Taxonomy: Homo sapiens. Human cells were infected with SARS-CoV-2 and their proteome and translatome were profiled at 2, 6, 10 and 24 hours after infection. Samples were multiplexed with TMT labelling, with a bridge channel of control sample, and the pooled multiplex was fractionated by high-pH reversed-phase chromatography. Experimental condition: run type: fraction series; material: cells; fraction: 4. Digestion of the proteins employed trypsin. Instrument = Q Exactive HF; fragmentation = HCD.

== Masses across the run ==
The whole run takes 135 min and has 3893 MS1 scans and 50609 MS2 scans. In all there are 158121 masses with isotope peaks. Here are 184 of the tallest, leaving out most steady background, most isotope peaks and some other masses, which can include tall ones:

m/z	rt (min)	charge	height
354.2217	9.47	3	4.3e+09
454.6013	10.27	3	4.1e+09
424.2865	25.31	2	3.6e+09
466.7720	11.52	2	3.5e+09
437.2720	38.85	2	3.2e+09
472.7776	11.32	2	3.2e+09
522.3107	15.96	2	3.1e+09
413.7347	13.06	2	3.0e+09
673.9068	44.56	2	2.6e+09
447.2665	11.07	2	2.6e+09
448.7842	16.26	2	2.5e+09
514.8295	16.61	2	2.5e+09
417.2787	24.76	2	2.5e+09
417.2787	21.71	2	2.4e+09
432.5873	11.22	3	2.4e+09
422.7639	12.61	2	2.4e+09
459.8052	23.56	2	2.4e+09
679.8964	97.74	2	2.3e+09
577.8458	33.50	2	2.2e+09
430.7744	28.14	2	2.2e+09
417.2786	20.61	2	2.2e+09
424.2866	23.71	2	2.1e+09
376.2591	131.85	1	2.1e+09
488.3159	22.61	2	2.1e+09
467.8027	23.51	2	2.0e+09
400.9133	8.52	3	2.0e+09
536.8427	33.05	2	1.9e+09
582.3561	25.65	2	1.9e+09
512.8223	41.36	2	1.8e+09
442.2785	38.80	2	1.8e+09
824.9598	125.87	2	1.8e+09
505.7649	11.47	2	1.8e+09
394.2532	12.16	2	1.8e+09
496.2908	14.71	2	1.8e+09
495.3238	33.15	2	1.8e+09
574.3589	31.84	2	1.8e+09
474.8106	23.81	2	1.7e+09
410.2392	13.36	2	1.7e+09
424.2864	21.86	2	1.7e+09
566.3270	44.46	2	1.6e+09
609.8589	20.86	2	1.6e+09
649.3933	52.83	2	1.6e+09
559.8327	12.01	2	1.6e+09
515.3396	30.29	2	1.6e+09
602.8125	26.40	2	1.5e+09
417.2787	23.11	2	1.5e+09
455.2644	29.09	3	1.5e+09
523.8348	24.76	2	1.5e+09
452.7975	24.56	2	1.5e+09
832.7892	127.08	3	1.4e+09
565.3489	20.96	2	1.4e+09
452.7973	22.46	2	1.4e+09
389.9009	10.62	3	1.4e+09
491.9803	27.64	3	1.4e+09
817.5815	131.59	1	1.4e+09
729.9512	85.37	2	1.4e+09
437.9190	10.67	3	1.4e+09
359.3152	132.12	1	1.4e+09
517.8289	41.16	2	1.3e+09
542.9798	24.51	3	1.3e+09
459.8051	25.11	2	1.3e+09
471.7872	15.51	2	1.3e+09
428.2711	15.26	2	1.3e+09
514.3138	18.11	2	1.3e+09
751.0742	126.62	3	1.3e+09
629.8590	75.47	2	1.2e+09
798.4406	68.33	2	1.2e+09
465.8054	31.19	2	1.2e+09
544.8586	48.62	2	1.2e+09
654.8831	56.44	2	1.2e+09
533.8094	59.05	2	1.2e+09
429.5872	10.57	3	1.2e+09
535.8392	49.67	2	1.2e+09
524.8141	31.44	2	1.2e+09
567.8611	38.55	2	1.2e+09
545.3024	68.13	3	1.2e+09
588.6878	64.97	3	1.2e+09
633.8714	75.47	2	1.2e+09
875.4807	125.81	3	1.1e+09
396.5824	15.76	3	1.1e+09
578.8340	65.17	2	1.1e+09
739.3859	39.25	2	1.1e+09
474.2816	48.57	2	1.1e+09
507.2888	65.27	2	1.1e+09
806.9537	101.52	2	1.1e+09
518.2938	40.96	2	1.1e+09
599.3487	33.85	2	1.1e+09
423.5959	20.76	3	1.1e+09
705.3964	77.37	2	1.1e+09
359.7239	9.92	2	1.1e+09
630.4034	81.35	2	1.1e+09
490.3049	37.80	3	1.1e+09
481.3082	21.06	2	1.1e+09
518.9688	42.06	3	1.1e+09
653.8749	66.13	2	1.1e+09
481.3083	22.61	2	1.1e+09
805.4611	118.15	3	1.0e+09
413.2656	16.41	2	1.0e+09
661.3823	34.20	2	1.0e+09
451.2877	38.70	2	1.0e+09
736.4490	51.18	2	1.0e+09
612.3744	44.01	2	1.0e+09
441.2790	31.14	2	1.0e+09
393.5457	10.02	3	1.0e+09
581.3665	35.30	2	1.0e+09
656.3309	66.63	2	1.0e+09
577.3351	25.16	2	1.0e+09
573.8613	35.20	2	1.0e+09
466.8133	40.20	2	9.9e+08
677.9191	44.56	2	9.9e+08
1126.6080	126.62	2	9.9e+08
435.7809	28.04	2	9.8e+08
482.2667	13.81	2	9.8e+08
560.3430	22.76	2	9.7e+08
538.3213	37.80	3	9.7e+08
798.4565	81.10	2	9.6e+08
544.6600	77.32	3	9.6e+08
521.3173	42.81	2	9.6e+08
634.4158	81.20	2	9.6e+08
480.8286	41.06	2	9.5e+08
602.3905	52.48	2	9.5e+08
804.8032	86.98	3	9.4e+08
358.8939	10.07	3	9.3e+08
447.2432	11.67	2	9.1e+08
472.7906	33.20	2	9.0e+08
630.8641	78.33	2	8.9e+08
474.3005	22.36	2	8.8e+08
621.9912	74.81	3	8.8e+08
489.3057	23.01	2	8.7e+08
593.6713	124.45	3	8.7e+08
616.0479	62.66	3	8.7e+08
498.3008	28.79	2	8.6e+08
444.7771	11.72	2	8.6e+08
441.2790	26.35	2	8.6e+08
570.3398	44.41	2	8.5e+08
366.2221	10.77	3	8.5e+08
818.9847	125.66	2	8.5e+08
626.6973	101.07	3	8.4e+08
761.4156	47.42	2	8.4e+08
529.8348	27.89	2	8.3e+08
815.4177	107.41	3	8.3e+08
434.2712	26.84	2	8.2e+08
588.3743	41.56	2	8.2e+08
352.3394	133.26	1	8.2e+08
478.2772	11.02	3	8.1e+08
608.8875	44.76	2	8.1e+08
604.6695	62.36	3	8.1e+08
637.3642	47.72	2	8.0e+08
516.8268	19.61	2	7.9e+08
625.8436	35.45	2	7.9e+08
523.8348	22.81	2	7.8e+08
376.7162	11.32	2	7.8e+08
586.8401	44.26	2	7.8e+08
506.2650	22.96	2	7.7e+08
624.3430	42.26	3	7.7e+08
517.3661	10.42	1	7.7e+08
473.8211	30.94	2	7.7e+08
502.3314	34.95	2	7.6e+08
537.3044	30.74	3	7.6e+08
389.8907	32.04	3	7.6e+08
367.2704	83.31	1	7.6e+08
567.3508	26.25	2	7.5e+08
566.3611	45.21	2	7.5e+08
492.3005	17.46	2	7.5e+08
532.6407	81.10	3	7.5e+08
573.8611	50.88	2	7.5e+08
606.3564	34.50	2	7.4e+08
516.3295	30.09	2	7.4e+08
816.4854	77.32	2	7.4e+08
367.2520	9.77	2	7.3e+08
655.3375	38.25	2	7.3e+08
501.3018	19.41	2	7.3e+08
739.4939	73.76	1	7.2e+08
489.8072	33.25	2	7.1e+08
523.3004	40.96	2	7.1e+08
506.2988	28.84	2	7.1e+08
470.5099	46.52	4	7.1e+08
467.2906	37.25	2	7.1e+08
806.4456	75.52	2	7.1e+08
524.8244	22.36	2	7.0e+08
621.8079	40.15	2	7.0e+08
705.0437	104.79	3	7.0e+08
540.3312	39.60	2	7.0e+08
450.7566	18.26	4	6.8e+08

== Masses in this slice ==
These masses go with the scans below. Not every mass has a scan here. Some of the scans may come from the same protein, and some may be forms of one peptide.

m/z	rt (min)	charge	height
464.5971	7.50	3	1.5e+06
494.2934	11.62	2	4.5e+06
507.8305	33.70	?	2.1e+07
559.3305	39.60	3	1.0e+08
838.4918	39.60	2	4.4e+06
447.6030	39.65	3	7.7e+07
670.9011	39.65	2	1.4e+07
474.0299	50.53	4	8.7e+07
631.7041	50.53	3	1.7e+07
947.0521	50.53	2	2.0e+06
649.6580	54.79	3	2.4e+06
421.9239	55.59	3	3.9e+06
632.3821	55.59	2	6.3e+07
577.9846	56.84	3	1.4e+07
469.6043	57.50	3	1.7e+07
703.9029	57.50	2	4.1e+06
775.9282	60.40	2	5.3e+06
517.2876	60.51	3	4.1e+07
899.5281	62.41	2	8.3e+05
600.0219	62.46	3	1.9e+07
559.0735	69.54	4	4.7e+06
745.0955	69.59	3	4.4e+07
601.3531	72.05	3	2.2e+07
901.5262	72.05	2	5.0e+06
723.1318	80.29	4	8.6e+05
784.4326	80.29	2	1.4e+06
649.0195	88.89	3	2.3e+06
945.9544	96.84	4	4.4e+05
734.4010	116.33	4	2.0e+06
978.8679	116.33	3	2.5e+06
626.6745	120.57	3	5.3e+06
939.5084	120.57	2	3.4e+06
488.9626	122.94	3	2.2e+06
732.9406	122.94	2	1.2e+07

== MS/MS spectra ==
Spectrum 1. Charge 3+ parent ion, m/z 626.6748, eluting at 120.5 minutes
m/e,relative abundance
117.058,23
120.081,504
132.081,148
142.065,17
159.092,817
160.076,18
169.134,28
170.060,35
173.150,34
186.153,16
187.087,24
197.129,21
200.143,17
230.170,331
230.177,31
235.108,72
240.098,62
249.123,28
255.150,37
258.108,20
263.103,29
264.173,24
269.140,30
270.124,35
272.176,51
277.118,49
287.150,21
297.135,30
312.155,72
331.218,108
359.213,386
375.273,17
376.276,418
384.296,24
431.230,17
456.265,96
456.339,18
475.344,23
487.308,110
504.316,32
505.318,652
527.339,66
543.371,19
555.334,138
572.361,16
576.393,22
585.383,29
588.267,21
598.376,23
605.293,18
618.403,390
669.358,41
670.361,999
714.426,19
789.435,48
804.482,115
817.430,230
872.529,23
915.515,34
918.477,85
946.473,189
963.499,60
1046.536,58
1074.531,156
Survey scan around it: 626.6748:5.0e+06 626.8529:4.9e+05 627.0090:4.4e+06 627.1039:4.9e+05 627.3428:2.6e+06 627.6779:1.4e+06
Putative peptide: (+229.16)-EPVDFEQWIEK(+229.16)
Certainty: 99%
Source protein: Intraflagellar transport protein 25 homolog (IFT25, Q9Y547)
Ions assigned:
120.08  F immonium
159.09  W immonium
169.13  int(PV-CO)
197.13  int(PV)
230.17  intact tag
235.11  int(DF-CO)
240.10  int(EQ-H2O)
249.12  int(FE-CO)
258.11  int(EQ)
263.10  int(DF)
277.12  int(FE)
312.16  int(PVD)
331.22  a1+
359.21  b1+
376.28  y1+
456.27  b2+
487.31  y2-H2O+
505.32  y2+
527.34  a3+
555.33  b3+
588.27  int(PVDFE)
618.40  y3+
670.36  b4+
789.44  a5+
804.48  y4+
817.43  b5+
915.52  y5-NH3+
918.48  a6+
946.47  b6+
1046.54  a7+
1074.53  b7+

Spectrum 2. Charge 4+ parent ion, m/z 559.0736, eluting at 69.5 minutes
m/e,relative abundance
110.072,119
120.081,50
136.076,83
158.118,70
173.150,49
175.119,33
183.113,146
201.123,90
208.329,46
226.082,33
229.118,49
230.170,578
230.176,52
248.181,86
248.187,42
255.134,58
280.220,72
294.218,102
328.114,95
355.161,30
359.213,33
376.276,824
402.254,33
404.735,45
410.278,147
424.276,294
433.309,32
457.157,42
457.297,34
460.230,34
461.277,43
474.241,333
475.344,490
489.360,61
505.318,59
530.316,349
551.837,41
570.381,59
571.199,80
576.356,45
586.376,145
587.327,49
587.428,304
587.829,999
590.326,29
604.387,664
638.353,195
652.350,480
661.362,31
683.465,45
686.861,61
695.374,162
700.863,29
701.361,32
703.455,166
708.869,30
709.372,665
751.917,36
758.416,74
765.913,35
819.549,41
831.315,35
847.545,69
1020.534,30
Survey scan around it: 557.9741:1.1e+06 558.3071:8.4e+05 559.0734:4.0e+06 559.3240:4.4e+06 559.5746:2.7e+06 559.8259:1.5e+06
Putative peptide: (+229.16)-K(+229.16)PYPDDENLVEVK(+229.16)
Certainty: 99%
Source protein: Puromycin-sensitive aminopeptidase (NPEPPS, P55786) (or a close relative)
Ions assigned:
136.08  Y immonium
201.12  int(VE-CO)
229.12  int(VE)
230.17  intact tag
294.22  b1++
328.11  int(PDD)
376.28  y1+
424.28  b3++
457.16  int(PDDE)
475.34  y2+
530.32  b5++
571.20  int(PDDEN)
586.38  y3-H2O+
587.43  b1+
587.83  b6++
604.39  y3+
652.35  b7++
700.86  b8-NH3++
701.36  b8-NH3++ 13C
703.46  y4+
709.37  b8++
765.91  b9++
819.55  a3+
847.55  b3+

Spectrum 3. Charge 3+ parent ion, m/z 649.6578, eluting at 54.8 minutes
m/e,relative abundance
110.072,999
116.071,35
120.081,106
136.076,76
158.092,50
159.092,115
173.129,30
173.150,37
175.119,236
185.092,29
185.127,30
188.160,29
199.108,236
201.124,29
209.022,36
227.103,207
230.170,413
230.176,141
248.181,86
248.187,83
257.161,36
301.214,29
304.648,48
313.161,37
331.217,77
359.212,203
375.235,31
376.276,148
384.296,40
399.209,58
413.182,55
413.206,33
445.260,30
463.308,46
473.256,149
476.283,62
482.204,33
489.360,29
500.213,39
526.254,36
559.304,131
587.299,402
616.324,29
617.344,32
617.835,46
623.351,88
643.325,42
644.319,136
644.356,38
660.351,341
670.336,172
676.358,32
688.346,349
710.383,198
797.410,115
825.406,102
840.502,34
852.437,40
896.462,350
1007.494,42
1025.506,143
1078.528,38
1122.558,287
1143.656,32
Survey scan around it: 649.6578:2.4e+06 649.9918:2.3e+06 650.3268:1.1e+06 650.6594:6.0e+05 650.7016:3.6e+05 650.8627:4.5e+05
Putative peptide: (+229.16)-ENNTHPEWSFTTVR
Certainty: 99%
Source protein: Serine/threonine-protein kinase 26 (STK26, Q9P289)
Ions assigned:
110.07  H immonium
120.08  F immonium
158.09  y1-NH3+
159.09  W immonium
173.13  int(TV-CO)
175.12  y1+
199.11  int(PE-CO)
201.12  int(TV)
227.10  int(PE)
230.17  intact tag
257.16  y2-NH3+
331.22  a1+
359.21  b1+
375.24  y3+
413.18  int(PEW)
413.21  b5++
445.26  a2+
473.26  b2+
476.28  y4+
500.21  int(PEWS)
526.25  b7++
559.30  a3+
587.30  b3+
623.35  y5+
660.35  a4+
670.34  b4-H2O+
688.35  b4+
710.38  y6+
797.41  a5+
825.41  b5+
896.46  y7+
1007.49  y8-H2O+
1025.51  y8+
1122.56  y9+

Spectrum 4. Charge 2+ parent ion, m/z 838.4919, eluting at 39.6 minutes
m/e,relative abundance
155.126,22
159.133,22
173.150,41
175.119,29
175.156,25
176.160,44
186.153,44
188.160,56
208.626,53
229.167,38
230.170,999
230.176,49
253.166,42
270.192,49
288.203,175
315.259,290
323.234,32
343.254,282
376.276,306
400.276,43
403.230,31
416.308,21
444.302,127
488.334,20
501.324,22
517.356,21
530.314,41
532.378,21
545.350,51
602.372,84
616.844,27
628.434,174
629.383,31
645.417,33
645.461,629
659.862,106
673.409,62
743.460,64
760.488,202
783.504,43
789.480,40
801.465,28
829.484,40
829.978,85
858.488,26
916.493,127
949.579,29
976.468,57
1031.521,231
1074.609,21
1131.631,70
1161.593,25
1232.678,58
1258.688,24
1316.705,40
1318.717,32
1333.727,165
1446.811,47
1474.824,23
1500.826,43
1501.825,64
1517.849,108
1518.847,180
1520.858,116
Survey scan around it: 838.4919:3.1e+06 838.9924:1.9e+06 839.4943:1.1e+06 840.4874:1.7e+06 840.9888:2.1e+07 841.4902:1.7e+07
Putative peptide: (+229.16)-ITTGAQDDLRK(+229.16)
Certainty: 99%
Source protein: Mitochondrial inner membrane m-AAA protease component AFG3L2 (AFG3L2, Q9Y4W6)
Ions assigned:
230.17  intact tag
270.19  int(LR)
315.26  a1+
343.25  b1+
376.28  y1+
416.31  a2+
444.30  b2+
517.36  a3+
532.38  y2+
545.35  b3+
602.37  b4+
616.84  y9++
628.43  y3-NH3+
645.42  a5+
645.46  y3+
673.41  b5+
743.46  y4-NH3+
760.49  y4+
801.47  b6+
829.48  precursor-H2O++
829.98  precursor-NH3++
858.49  y5-NH3+
916.49  b7+
1031.52  b8+
1074.61  y7+
1131.63  y8+
1232.68  y9+
1316.71  y10-NH3+
1333.73  y10+

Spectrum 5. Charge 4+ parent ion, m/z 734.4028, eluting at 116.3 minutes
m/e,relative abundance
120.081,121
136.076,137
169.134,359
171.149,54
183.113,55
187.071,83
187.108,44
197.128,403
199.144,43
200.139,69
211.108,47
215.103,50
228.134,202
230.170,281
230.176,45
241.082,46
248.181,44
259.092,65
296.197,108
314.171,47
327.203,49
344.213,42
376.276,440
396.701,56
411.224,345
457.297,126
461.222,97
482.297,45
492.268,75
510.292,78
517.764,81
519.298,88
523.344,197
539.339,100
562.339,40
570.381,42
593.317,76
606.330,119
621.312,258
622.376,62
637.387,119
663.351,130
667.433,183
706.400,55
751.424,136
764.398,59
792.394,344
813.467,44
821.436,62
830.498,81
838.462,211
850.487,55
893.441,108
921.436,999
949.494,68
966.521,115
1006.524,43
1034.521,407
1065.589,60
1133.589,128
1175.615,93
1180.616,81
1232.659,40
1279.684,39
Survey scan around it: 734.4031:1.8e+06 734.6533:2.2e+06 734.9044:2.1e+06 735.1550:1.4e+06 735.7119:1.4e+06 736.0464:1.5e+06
Putative peptide: (+229.16)-STTSGEELVVQVPVVDVQSNNFK(+229.16)
Certainty: 99%
Source protein: Target of EGR1 protein 1 (TOE1, Q96GM8)
Ions assigned:
120.08  F immonium
169.13  int(VP-CO)
171.15  int(VV-CO)
187.07  int(GE)
187.11  int(VD-CO)
197.13  int(VP)
199.14  int(VV)
200.14  int(VQ-CO)
215.10  int(VD)
228.13  int(VQ)
230.17  intact tag
241.08  int(EE-H2O)
259.09  int(EE)
296.20  int(VPV)
314.17  int(VVD)
327.20  int(VVQ)
376.28  y1+
411.22  y5-NH3++
510.29  int(PVVDV)
519.30  b3+
523.34  y2+
606.33  b4+
637.39  y3+
663.35  b5+
751.42  y4+
764.40  a6+
792.39  b6+
821.44  y5-NH3+
838.46  y5+
893.44  a7+
921.44  b7+
949.49  y6-NH3+
966.52  y6+
1006.52  a8+
1034.52  b8+
1065.59  y7+
1133.59  b9+
1180.62  y8+
1232.66  b10+
1279.68  y9+

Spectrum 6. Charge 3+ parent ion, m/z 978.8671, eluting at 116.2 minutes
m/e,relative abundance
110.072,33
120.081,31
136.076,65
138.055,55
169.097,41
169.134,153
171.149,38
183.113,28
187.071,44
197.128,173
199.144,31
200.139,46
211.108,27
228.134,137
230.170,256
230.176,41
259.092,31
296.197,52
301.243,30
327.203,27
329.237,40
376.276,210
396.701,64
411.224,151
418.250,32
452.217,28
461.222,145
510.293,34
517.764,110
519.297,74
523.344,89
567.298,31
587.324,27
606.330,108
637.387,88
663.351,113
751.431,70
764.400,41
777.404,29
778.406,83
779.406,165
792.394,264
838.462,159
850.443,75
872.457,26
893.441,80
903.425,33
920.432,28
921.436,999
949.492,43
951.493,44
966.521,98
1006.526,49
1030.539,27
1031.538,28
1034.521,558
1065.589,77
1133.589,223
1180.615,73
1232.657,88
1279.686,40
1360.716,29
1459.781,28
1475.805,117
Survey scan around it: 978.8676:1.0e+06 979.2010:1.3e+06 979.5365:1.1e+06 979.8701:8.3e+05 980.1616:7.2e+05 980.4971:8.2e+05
Same neutral mass as scan 5, at another charge and at about the same time. Recurring here: scan 5's y2+, y3+, y4+, y5+, y6+, y7+, y8+ and y9+.
Putative peptide: (+229.16)-STTSGEELVVQVPVVDVQSNNFK(+229.16)
Certainty: 99%
Source protein: Target of EGR1 protein 1 (TOE1, Q96GM8)
Ions assigned:
120.08  F immonium
169.13  int(VP-CO)
171.15  int(VV-CO)
187.07  int(GE)
197.13  int(VP)
199.14  int(VV)
200.14  int(VQ-CO)
228.13  int(VQ)
230.17  intact tag
259.09  int(EE)
296.20  int(VPV)
327.20  int(VVQ)
376.28  y1+
411.22  y5-NH3++
418.25  b2+
510.29  int(PVVDV)
519.30  b3+
523.34  y2+
606.33  b4+
637.39  y3+
663.35  b5+
751.43  y4+
764.40  a6+
792.39  b6+
838.46  y5+
893.44  a7+
903.43  b7-H2O+
921.44  b7+
949.49  y6-NH3+
966.52  y6+
1006.53  a8+
1034.52  b8+
1065.59  y7+
1133.59  b9+
1180.62  y8+
1232.66  b10+
1279.69  y9+
1360.72  b11+
1459.78  b12+
1475.81  y11+

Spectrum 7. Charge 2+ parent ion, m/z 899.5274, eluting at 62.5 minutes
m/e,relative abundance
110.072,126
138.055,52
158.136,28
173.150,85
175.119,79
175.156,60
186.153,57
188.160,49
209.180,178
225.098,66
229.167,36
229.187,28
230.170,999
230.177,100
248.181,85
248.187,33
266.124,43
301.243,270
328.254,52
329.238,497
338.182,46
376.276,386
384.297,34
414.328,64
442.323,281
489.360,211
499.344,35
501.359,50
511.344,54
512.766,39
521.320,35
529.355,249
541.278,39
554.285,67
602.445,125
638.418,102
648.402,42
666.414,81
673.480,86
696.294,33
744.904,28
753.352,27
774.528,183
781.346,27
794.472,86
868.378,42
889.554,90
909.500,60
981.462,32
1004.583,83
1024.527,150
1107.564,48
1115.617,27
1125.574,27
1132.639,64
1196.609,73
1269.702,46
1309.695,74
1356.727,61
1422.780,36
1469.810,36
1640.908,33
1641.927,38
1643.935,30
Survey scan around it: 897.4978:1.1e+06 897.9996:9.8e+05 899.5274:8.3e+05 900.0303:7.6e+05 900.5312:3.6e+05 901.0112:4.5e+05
Putative peptide: (+229.16)-VLSHQDDTALLK(+229.16)
Certainty: 99%
Source protein: Cullin-5 (CUL5, Q93034)
Ions assigned:
110.07  H immonium
225.10  int(SH)
230.17  intact tag
266.12  int(HQ)
301.24  a1+
329.24  b1+
338.18  int(LSH)
376.28  y1+
414.33  a2+
442.32  b2+
489.36  y2+
501.36  a3+
511.34  b3-H2O+
512.77  b7++
529.36  b3+
554.29  b8-H2O++
602.45  y3+
638.42  a4+
648.40  b4-H2O+
666.41  b4+
673.48  y4+
774.53  y5+
794.47  b5+
889.55  y6+
909.50  b6+
1004.58  y7+
1024.53  b7+
1107.56  b8-H2O+
1115.62  y8-NH3+
1125.57  b8+
1132.64  y8+
1196.61  b9+
1269.70  y9+
1309.70  b10+
1356.73  y10+
1422.78  b11+
1469.81  y11+

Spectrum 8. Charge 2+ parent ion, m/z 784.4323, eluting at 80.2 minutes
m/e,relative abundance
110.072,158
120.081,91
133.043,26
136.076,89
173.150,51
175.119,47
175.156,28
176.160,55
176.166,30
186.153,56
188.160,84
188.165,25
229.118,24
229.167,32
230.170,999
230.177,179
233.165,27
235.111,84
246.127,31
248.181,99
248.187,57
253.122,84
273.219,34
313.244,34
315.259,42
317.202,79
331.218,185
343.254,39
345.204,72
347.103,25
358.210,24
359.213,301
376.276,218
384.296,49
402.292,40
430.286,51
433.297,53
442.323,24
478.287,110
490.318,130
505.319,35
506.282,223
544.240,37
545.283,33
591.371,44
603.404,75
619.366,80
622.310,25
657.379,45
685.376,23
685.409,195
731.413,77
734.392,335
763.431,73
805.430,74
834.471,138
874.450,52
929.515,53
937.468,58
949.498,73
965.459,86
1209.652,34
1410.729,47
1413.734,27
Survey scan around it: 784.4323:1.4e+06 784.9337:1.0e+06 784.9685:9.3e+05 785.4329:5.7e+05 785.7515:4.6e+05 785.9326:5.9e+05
Putative peptide: (+229.16)-EFIDAC(+57.02)LNK(+229.16)
Certainty: 99%
Source protein: Serine/threonine-protein kinase 26 (STK26, Q9P289)
Ions assigned:
120.08  F immonium
133.04  C(cam) immonium
230.17  intact tag
331.22  a1+
347.10  int(DAC(+57.02))
359.21  b1+
376.28  y1+
478.29  a2+
490.32  y2+
506.28  b2+
591.37  a3+
603.40  y3+
619.37  b3+
734.39  b4+
763.43  y4+
805.43  b5+
834.47  y5+
937.47  a6+
949.50  y6+
965.46  b6+
1209.65  y8+

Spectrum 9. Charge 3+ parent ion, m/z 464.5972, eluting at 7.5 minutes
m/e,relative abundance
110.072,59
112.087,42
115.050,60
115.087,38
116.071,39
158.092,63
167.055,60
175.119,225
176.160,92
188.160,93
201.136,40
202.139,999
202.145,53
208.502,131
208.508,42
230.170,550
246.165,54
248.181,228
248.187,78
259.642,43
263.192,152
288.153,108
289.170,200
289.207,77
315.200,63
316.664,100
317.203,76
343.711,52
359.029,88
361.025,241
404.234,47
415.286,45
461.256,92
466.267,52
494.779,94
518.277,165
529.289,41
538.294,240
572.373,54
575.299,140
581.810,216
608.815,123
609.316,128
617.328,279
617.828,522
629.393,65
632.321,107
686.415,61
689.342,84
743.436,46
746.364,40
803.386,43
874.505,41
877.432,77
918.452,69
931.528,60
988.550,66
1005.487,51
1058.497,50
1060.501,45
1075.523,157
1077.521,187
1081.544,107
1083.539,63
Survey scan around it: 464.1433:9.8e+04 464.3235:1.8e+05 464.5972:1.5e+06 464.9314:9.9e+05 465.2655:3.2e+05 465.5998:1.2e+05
Putative peptide: (+229.16)-SSGGGGGGGGK(+229.16)R
Certainty: 99%
Source protein: Mitochondrial inner membrane m-AAA protease component AFG3L2 (AFG3L2, Q9Y4W6)
Ions assigned:
112.09  R-NH3 immonium
158.09  y1-NH3+
175.12  y1+
230.17  intact tag
289.21  a1+
315.20  y4-NH3++
317.20  b1+
343.71  y5-NH3++
404.23  b2+
461.26  b3+
466.27  y9++
494.78  y10++
518.28  b4+
529.29  y11-H2O++
538.29  y11++
572.37  y3-NH3+
575.30  b5+
629.39  y4-NH3+
632.32  b6+
686.42  y5-NH3+
689.34  b7+
743.44  y6-NH3+
746.36  b8+
803.39  b9+
874.51  y8+
931.53  y9+
988.55  y10+

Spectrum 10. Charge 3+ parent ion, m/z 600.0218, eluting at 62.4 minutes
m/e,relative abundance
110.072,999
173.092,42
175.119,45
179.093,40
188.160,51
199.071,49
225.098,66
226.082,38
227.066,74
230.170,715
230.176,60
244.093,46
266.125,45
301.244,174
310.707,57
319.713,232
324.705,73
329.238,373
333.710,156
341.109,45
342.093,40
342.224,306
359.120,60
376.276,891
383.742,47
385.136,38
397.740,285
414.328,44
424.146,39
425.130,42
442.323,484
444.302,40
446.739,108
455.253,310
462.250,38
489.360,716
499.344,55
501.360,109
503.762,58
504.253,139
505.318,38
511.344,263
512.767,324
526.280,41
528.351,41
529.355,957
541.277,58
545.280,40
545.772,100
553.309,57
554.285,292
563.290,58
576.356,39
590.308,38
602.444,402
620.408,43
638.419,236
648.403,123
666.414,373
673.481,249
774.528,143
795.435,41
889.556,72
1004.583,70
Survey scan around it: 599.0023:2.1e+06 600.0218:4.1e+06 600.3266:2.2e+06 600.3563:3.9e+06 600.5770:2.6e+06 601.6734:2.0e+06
Same neutral mass as scan 7, at another charge and at about the same time. The peaks in common include that scan's b7++, y1+, y2+, y3+, y4+, y5+, y6+ and y7+.
Putative peptide: (+229.16)-VLSHQDDTALLK(+229.16)
Certainty: 99%
Source protein: Cullin-5 (CUL5, Q93034)
Ions assigned:
110.07  H immonium
173.09  int(TA)
225.10  int(SH)
230.17  intact tag
244.09  int(QD)
266.13  int(HQ)
301.24  a1+
324.71  b4-H2O++
329.24  b1+
333.71  b4++
359.12  int(QDD)
376.28  y1+
397.74  b5++
414.33  a2+
442.32  b2+
446.74  b6-NH3++
455.25  b6++
489.36  y2+
501.36  a3+
503.76  b7-H2O++
504.25  b7-NH3++
511.34  b3-H2O+
512.77  b7++
529.36  b3+
554.29  b8-H2O++
563.29  b8++
602.44  y3+
638.42  a4+
648.40  b4-H2O+
666.41  b4+
673.48  y4+
774.53  y5+
889.56  y6+
1004.58  y7+

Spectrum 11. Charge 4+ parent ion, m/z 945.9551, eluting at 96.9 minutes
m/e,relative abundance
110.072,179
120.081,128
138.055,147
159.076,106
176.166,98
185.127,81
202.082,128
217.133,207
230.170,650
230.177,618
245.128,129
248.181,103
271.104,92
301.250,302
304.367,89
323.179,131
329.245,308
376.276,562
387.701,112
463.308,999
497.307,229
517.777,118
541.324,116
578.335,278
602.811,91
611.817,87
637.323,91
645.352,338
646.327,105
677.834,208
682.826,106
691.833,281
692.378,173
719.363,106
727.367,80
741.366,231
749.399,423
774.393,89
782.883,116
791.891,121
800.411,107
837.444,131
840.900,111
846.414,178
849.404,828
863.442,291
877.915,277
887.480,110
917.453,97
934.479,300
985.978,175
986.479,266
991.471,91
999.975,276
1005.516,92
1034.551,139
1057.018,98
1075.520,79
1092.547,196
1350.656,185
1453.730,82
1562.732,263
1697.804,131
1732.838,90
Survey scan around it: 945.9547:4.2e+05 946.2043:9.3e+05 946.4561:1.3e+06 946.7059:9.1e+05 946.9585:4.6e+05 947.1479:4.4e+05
Putative peptide: (+229.16)-RGSDELFSTC(+57.02)VTN(+0.98)GPFIMSSNSASAANGNDSK(+229.16)
Certainty: 99%
Source protein: Polypyrimidine tract-binding protein 1 (PTBP1, P26599)
Ions assigned:
120.08  F immonium
159.08  int(SA)
202.08  int(SN)
217.13  int(PF-CO)
230.17  intact tag
245.13  int(PF)
323.18  b4++
376.28  y1+
387.70  b5++
463.31  y2+
517.78  b7++
578.34  y3+
602.81  b9-H2O++
611.82  b9++
645.35  b4+
691.83  b10++
692.38  y4+
741.37  b11++
749.40  y5+
774.39  b5+
782.88  b12-H2O++
791.89  b12++
846.41  y6-NH3+
849.40  b13++
863.44  y6+
877.92  b14++
887.48  b6+
917.45  y7-NH3+
934.48  y7+
991.47  b16-NH3++
999.98  b16++
1005.52  y8+
1034.55  b7+
1075.52  y9-NH3+
1092.55  y9+
1697.80  b13+

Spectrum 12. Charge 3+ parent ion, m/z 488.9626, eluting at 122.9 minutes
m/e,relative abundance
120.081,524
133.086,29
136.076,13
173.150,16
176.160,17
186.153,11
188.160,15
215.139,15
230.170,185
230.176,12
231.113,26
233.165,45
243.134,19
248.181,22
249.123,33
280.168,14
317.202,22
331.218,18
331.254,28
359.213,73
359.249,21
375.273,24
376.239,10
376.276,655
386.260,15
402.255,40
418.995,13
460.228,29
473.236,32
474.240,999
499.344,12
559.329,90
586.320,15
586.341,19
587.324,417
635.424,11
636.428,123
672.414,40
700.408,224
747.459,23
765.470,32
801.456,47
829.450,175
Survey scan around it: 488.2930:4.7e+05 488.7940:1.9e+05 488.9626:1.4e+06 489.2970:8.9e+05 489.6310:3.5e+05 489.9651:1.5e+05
Putative peptide: (+229.16)-EDILEFIK(+229.16)
Certainty: 99%
Source protein: Cullin-5 (CUL5, Q93034)
Ions assigned:
120.08  F immonium
215.14  int(LE-CO)
230.17  intact tag
243.13  int(LE)
331.22  a1+
359.21  b1+
359.25  y1-NH3+
376.28  y1+
474.24  b2+
559.33  a3+
587.32  b3+
636.43  y3+
672.41  a4+
700.41  b4+
747.46  y4-H2O+
765.47  y4+
801.46  a5+
829.45  b5+

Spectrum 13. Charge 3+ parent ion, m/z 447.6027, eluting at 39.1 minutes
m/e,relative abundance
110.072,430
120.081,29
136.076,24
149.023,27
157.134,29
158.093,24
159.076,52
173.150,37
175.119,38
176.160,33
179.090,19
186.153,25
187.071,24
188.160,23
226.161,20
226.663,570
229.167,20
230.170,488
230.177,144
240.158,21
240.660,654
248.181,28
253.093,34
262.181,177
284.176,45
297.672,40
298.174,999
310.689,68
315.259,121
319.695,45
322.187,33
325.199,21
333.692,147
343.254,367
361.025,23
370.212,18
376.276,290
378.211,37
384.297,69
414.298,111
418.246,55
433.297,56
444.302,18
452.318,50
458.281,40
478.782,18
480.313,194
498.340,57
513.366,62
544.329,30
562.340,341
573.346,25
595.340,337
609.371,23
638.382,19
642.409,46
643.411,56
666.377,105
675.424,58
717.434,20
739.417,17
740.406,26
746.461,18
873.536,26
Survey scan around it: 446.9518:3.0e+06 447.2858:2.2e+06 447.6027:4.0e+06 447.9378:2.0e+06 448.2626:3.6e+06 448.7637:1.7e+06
Putative peptide: (+229.16)-LHDALDAK(+229.16)
Certainty: 99%
Source protein: Fumarate hydratase, mitochondrial (FH, P07954)
Ions assigned:
110.07  H immonium
159.08  int(DA-CO)
187.07  int(DA)
230.17  intact tag
240.66  b2++
253.09  int(HD)
298.17  b3++
315.26  a1+
333.69  b4++
343.25  b1+
376.28  y1+
452.32  a2+
480.31  b2+
544.33  y3-H2O+
562.34  y3+
595.34  b3+
638.38  a4+
666.38  b4+
675.42  y4+
746.46  y5+

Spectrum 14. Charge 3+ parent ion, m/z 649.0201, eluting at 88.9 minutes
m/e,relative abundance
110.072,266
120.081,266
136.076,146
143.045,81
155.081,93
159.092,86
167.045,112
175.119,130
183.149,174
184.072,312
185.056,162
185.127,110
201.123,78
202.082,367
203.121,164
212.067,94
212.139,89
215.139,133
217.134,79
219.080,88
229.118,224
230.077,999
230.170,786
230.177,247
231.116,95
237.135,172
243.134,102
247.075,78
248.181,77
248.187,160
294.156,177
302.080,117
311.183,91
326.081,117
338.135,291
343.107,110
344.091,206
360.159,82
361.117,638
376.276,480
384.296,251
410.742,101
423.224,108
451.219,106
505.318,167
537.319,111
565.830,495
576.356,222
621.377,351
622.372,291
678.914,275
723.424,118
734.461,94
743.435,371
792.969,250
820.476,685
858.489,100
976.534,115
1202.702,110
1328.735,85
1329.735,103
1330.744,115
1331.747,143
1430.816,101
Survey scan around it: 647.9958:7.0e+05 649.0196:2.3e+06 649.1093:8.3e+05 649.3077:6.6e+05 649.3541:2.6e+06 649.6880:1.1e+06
Putative peptide: NDMVELLGPRPFAEK(+229.16)
Certainty: 99%
Source protein: Mitochondrial inner membrane m-AAA protease component AFG3L2 (AFG3L2, Q9Y4W6)
Ions assigned:
120.08  F immonium
155.08  int(GP)
201.12  int(VE-CO)
202.08  a2+
203.12  int(MV-CO)
212.07  b2-H2O+
215.14  int(EL-CO)
219.08  int(DM-CO)
229.12  int(VE)
230.08  b2+
230.17  intact tag
231.12  int(MV)
243.13  int(EL)
247.08  int(DM)
311.18  int(GPR)
343.11  b3-H2O+
344.09  b3-NH3+
360.16  int(MVE)
361.12  b3+
376.28  y1+
410.74  y5++
505.32  y2+
537.32  y7++
565.83  y8++
576.36  y3+
622.37  y9++
678.91  y10++
723.42  y4+
743.44  y11++
792.97  y12++
820.48  y5+
858.49  y13++

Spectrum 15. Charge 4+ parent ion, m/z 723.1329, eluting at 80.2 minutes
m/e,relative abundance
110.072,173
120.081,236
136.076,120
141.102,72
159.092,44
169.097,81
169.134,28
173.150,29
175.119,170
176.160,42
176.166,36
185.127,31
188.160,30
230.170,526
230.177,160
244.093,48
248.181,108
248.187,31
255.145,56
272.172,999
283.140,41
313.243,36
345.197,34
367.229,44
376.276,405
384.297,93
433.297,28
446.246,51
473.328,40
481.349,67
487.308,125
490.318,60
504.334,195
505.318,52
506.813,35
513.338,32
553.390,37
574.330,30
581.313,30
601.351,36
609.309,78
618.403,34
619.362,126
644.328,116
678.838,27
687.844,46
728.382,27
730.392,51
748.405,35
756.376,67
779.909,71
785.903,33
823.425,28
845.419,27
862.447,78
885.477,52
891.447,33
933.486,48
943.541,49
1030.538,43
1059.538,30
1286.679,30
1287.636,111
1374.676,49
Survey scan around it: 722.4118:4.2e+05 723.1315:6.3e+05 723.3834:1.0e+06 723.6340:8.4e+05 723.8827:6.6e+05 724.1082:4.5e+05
Putative peptide: (+229.16)-AINSSGLAHVENEEQYTQALEK(+229.16)
Certainty: 60%
Lower-ranked matches: other (prob. 40%)
Source protein: Arf-GAP with SH3 domain, ANK repeat and PH domain-containing protein 2 (ASAP2, O43150), if the peptide is right
Ions assigned:
110.07  H immonium
136.08  Y immonium
230.17  intact tag
376.28  y1+
487.31  y2-H2O+
505.32  y2+
618.40  y3+
943.54  b8+

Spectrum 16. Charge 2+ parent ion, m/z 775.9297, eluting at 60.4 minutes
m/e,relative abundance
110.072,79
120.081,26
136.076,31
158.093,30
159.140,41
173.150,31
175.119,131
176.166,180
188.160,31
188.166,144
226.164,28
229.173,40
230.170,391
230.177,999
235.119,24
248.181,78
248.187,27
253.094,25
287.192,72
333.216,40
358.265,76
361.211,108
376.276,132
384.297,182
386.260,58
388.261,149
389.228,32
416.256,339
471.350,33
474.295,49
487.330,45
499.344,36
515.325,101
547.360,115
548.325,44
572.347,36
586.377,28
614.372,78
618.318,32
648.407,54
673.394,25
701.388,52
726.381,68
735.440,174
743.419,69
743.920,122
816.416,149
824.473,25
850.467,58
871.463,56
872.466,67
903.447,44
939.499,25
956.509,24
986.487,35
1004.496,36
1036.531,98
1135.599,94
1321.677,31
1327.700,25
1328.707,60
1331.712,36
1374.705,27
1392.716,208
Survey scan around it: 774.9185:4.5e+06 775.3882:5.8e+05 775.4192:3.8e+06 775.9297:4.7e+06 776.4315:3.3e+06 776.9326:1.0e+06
Putative peptide: (+229.16)-MLHDYIGDK(+229.16) as its M+1 isotope
Certainty: 85%
Lower-ranked matches: other (prob. 15%)
Source protein: Puromycin-sensitive aminopeptidase (NPEPPS, P55786) (or a close relative)
Ions assigned:
110.07  H immonium
136.08  Y immonium
230.17  intact tag
333.22  a1+
358.27  y1-H2O+
361.21  b1+
376.28  y1+
474.30  b2+
548.33  y3+
726.38  b4+
824.47  y5+
939.50  y6+

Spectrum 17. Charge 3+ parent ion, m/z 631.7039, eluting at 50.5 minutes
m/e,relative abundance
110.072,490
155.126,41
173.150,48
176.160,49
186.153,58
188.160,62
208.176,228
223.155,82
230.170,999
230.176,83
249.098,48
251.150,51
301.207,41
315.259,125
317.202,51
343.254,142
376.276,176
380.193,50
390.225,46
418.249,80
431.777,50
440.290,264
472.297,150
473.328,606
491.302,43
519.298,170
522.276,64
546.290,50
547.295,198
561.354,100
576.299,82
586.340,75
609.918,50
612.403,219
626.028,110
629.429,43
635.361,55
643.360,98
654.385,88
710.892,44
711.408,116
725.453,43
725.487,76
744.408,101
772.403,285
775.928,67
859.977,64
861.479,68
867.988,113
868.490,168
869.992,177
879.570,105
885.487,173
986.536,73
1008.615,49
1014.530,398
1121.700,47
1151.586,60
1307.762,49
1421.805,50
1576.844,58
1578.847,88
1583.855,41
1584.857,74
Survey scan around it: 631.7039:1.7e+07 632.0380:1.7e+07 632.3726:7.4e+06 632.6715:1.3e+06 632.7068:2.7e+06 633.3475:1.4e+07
Putative peptide: (+229.16)-LENGELEHIRPK(+229.16)
Certainty: 99%
Source protein: Platelet-activating factor acetylhydrolase IB subunit alpha1 (PAFAH1B3, Q15102)
Ions assigned:
110.07  H immonium
223.16  int(HI-CO)
230.17  intact tag
251.15  int(HI)
315.26  a1+
343.25  b1+
376.28  y1+
380.19  int(LEH)
431.78  y5-NH3++
440.29  y5++
472.30  b2+
473.33  y2+
561.35  y7++
576.30  b8++
586.34  b3+
612.40  y3-NH3+
626.03  precursor-NH3+++
629.43  y3+
643.36  b4+
654.39  y9++
710.89  b10++
711.41  y10++
725.49  y4-NH3+
744.41  a5+
772.40  b5+
775.93  y11++
879.57  y5+
885.49  b6+
986.54  a7+
1008.62  y6+
1014.53  b7+
1121.70  y7+
1151.59  b8+
1307.76  y9+
1421.81  y10+

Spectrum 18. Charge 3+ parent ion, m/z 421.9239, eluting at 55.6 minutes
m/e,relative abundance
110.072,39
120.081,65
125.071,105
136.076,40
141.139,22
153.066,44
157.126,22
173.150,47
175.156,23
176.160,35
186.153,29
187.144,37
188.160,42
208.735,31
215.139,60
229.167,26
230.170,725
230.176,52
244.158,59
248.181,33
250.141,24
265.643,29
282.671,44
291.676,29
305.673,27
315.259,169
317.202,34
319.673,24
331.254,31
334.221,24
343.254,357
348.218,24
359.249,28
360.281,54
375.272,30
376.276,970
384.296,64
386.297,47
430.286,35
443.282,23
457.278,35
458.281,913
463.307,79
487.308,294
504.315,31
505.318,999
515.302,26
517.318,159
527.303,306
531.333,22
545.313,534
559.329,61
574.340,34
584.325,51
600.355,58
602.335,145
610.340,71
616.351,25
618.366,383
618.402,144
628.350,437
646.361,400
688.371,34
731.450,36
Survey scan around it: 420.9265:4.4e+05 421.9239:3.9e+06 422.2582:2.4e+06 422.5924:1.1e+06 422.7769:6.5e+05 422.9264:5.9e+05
Putative peptide: (+229.16)-LDSTLEK(+229.16)
Certainty: 99%
Source protein: Mitochondrial inner membrane m-AAA protease component AFG3L2 (AFG3L2, Q9Y4W6)
Ions assigned:
187.14  int(TL-CO)
215.14  int(TL)
230.17  intact tag
244.16  y2-H2O++
315.26  a1+
343.25  b1+
359.25  y1-NH3+
376.28  y1+
430.29  a2+
458.28  b2+
487.31  y2-H2O+
505.32  y2+
517.32  a3+
527.30  b3-H2O+
545.31  b3+
618.37  a4+
618.40  y3+
628.35  b4-H2O+
646.36  b4+

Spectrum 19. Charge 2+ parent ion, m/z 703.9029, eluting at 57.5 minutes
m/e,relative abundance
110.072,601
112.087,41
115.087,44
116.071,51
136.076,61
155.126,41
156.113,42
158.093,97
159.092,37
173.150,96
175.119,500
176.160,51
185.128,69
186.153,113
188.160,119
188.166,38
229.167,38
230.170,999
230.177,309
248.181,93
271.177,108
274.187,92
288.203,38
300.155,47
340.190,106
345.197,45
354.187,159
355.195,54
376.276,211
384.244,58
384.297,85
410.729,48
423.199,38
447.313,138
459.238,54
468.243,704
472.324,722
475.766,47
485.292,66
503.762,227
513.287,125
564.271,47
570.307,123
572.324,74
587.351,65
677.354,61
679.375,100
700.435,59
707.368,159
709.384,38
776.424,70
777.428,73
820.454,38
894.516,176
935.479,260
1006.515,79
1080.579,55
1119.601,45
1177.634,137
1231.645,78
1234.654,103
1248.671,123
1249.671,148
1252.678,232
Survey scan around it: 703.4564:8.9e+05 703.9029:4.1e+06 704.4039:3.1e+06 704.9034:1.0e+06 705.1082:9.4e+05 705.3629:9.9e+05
Putative peptide: (+229.16)-PGEGHLDALLR
Certainty: 99%
Source protein: Puromycin-sensitive aminopeptidase (NPEPPS, P55786)
Ions assigned:
110.07  H immonium
112.09  R-NH3 immonium
158.09  y1-NH3+
175.12  y1+
185.13  int(AL)
230.17  intact tag
271.18  y2-NH3+
288.20  y2+
300.16  int(LDA)
354.19  b5++
384.24  b2+
410.73  b6++
423.20  int(GHLD)
459.24  b7-H2O++
468.24  b7++
472.32  y4+
485.29  a3+
503.76  b8++
513.29  b3+
570.31  b4+
587.35  y5+
679.38  a5+
700.44  y6+
707.37  b5+
820.45  b6+
894.52  y8+
935.48  b7+
1006.52  b8+
1080.58  y10+
1119.60  b9+

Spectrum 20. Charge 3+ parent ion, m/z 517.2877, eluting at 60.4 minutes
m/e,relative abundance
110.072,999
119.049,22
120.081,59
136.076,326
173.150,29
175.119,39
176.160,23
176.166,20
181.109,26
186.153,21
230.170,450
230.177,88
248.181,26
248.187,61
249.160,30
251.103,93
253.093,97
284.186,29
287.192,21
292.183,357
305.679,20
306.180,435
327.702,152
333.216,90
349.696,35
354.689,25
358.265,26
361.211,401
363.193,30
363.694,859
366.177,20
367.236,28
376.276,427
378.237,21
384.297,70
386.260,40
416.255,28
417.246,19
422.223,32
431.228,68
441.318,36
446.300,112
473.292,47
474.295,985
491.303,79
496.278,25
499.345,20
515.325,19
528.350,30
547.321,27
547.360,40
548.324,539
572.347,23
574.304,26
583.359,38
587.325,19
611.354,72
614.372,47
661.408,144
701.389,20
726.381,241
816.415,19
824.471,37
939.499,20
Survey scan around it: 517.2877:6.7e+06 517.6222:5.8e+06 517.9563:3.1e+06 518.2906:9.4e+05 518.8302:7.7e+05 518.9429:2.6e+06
Putative peptide: (+229.16)-MLHDYIGDK(+229.16)
Certainty: 99%
Source protein: Puromycin-sensitive aminopeptidase (NPEPPS, P55786) (or a close relative)
Ions assigned:
110.07  H immonium
136.08  Y immonium
230.17  intact tag
253.09  int(HD)
306.18  b3++
333.22  a1+
354.69  b4-H2O++
358.27  y1-H2O+
361.21  b1+
363.69  b4++
366.18  int(LHD)
376.28  y1+
446.30  a2+
473.29  y2-H2O+
474.30  b2+
491.30  y2+
548.32  y3+
583.36  a3+
611.35  b3+
661.41  y4+
726.38  b4+
824.47  y5+
939.50  y6+

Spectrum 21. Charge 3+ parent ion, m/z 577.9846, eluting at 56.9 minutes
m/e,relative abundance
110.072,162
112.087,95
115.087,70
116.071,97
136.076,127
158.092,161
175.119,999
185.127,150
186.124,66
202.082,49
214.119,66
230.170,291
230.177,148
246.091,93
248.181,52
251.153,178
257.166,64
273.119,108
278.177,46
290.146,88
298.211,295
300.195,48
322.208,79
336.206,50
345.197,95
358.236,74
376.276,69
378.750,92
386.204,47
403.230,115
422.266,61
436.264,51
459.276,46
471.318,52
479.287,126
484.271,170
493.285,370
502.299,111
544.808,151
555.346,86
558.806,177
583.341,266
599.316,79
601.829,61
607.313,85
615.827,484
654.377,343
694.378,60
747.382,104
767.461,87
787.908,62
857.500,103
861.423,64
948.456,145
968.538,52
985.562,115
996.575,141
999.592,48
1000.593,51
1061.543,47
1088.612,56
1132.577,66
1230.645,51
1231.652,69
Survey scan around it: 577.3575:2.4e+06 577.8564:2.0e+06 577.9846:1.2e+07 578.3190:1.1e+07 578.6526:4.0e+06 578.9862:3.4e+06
Putative peptide: (+229.16)-DRVALSNMNVIDR
Certainty: 99%
Source protein: Puromycin-sensitive aminopeptidase (NPEPPS, P55786) (or a close relative)
Ions assigned:
112.09  R-NH3 immonium
158.09  y1-NH3+
175.12  y1+
185.13  int(AL)
186.12  int(NV-CO)
202.08  int(SN)
214.12  int(NV)
230.17  intact tag
246.09  int(NM)
251.15  b2++
273.12  y2-NH3+
290.15  y2+
336.21  b4++
345.20  b1+
386.20  y3-NH3+
403.23  y3+
436.26  b6++
484.27  b2-NH3+
493.29  b7++
502.30  y4+
558.81  b8++
583.34  b3-NH3+
599.32  y5-NH3+
607.31  b9-NH3++
615.83  b9++
654.38  b4-NH3+
694.38  y12++
747.38  y6+
767.46  b5-NH3+
861.42  y7+
948.46  y8+
968.54  b7-NH3+
985.56  b7+
1061.54  y9+
1132.58  y10+
1230.65  b9+
1231.65  y11+

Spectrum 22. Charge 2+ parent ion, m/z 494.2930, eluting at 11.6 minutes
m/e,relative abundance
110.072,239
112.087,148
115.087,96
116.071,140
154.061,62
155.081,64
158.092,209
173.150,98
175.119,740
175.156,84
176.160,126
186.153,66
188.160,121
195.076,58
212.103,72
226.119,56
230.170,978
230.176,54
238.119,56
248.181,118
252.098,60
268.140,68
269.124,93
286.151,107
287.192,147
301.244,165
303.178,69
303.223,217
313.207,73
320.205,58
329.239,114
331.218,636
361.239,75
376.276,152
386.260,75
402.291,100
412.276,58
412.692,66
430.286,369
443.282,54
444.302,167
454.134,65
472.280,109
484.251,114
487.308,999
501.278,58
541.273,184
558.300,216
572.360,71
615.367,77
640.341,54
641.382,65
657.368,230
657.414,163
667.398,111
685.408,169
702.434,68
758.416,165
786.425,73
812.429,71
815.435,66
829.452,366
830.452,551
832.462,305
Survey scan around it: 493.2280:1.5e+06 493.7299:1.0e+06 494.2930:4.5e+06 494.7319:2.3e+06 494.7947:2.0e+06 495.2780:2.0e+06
Putative peptide: (+229.16)-TVGPTQR
Certainty: 99%
Source protein: Protein YIPF3 (YIPF3, Q9GZM5)
Ions assigned:
112.09  R-NH3 immonium
155.08  int(GP)
158.09  y1-NH3+
175.12  y1+
230.17  intact tag
286.15  y2-NH3+
303.18  y2+
303.22  a1+
331.22  b1+
402.29  a2+
412.28  b2-H2O+
430.29  b2+
484.25  y4-NH3+
487.31  b3+
501.28  y4+
541.27  y5-NH3+
558.30  y5+
640.34  y6-NH3+
657.37  y6+
657.41  a5+
667.40  b5-H2O+
685.41  b5+

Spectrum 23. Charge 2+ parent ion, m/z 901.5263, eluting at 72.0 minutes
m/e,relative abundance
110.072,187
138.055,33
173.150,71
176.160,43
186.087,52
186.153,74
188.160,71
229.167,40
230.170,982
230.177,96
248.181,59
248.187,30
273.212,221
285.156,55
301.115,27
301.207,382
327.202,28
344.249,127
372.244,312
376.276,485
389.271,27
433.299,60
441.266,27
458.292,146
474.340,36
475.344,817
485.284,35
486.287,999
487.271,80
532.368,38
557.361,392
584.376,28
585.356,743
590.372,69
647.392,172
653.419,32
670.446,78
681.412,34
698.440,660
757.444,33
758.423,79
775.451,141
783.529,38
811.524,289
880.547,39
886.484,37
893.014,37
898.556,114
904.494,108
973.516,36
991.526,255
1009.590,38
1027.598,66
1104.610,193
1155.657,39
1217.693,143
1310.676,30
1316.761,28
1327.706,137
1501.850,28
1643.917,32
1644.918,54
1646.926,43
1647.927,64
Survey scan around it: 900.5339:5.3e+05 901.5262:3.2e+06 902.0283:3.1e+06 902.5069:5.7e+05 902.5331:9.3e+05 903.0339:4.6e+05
Putative peptide: (+229.16)-AANVLLSEQGDVK(+229.16)
Certainty: 99%
Source protein: Serine/threonine-protein kinase 26 (STK26, Q9P289) (or a close relative)
Ions assigned:
186.09  int(AN)
230.17  intact tag
273.21  a1+
285.16  int(ANV)
301.12  int(QGD)
301.21  b1+
327.20  int(NVL)
344.25  a2+
372.24  b2+
376.28  y1+
458.29  a3+
475.34  y2+
486.29  b3+
557.36  a4+
585.36  b4+
590.37  y3+
647.39  y4+
670.45  a5+
681.41  b5-NH3+
698.44  b5+
757.44  y5-H2O+
758.42  y5-NH3+
775.45  y5+
783.53  a6+
811.52  b6+
880.55  b7-H2O+
886.48  y6-H2O+
893.01  precursor-NH3++
898.56  b7+
904.49  y6+
973.52  y7-H2O+
991.53  y7+
1009.59  b8-H2O+
1027.60  b8+
1104.61  y8+
1155.66  b9+
1217.69  y9+
1310.68  b11-NH3+
1316.76  y10+
1327.71  b11+
1501.85  y12+

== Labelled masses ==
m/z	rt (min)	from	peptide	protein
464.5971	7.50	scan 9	(+229.16)-SSGGGGGGGGK(+229.16)R	AFG3L2
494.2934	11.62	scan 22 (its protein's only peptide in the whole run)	(+229.16)-TVGPTQR	YIPF3 (rests on one peptide)
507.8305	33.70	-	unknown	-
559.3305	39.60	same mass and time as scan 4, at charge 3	(+229.16)-ITTGAQDDLRK(+229.16)	AFG3L2
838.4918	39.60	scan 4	(+229.16)-ITTGAQDDLRK(+229.16)	AFG3L2
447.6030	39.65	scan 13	(+229.16)-LHDALDAK(+229.16)	FH
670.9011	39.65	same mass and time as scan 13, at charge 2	(+229.16)-LHDALDAK(+229.16)	FH
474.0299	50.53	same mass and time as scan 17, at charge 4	(+229.16)-LENGELEHIRPK(+229.16)	PAFAH1B3
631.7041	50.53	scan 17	(+229.16)-LENGELEHIRPK(+229.16)	PAFAH1B3
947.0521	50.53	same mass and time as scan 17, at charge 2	(+229.16)-LENGELEHIRPK(+229.16)	PAFAH1B3
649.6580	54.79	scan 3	(+229.16)-ENNTHPEWSFTTVR	STK26
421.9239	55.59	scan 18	(+229.16)-LDSTLEK(+229.16)	AFG3L2
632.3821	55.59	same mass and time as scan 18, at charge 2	(+229.16)-LDSTLEK(+229.16)	AFG3L2
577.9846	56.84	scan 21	(+229.16)-DRVALSNMNVIDR	NPEPPS (or a close relative)
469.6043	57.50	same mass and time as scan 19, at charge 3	(+229.16)-PGEGHLDALLR	NPEPPS
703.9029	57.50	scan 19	(+229.16)-PGEGHLDALLR	NPEPPS
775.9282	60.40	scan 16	(+229.16)-MLHDYIGDK(+229.16) as its M+1 isotope	NPEPPS (or a close relative)
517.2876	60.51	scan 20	(+229.16)-MLHDYIGDK(+229.16)	NPEPPS (or a close relative)
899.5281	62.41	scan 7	(+229.16)-VLSHQDDTALLK(+229.16)	CUL5
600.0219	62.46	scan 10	(+229.16)-VLSHQDDTALLK(+229.16)	CUL5
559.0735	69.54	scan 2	(+229.16)-K(+229.16)PYPDDENLVEVK(+229.16)	NPEPPS (or a close relative)
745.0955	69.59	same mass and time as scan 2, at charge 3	(+229.16)-K(+229.16)PYPDDENLVEVK(+229.16)	NPEPPS (or a close relative)
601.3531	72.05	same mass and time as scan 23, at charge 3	(+229.16)-AANVLLSEQGDVK(+229.16)	STK26 (or a close relative)
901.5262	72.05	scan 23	(+229.16)-AANVLLSEQGDVK(+229.16)	STK26 (or a close relative)
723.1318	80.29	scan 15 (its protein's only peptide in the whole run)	(+229.16)-AINSSGLAHVENEEQYTQALEK(+229.16) (uncertain)	ASAP2, if the peptide is right (rests on one peptide)
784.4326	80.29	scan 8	(+229.16)-EFIDAC(+57.02)LNK(+229.16)	STK26
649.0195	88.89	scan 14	NDMVELLGPRPFAEK(+229.16)	AFG3L2
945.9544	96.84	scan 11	(+229.16)-RGSDELFSTC(+57.02)VTN(+0.98)GPFIMSSNSASAANGNDSK(+229.16)	PTBP1
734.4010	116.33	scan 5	(+229.16)-STTSGEELVVQVPVVDVQSNNFK(+229.16)	TOE1
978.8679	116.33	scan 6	(+229.16)-STTSGEELVVQVPVVDVQSNNFK(+229.16)	TOE1
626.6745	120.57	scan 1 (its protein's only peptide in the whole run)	(+229.16)-EPVDFEQWIEK(+229.16)	IFT25 (rests on one peptide)
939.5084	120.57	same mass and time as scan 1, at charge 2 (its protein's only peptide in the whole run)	(+229.16)-EPVDFEQWIEK(+229.16)	IFT25 (rests on one peptide)
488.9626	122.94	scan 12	(+229.16)-EDILEFIK(+229.16)	CUL5
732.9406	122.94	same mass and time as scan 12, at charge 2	(+229.16)-EDILEFIK(+229.16)	CUL5

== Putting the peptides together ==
- Scans 2, 16, 19, 20 and 21: 4 peptides of Puromycin-sensitive aminopeptidase (NPEPPS, P55786). These scans cover residues 209-234, 447-455 and 696-706 of its 919 residues. 3 of the peptides could also come from a close relative.
- Scans 3, 8 and 23: 3 peptides of Serine/threonine-protein kinase 26 (STK26, Q9P289). These scans cover residues 147-159, 249-257 and 317-330 of its 416 residues. 1 of the peptides could also come from a close relative.
- Scans 4, 9, 14 and 18: 4 peptides of Mitochondrial inner membrane m-AAA protease component AFG3L2 (AFG3L2, Q9Y4W6). These scans cover residues 107-118, 496-502, 642-652 and 739-753 of its 797 residues.
- Scans 7, 10 and 12: 2 peptides of Cullin-5 (CUL5, Q93034). These scans cover residues 67-74 and 80-91 of its 780 residues.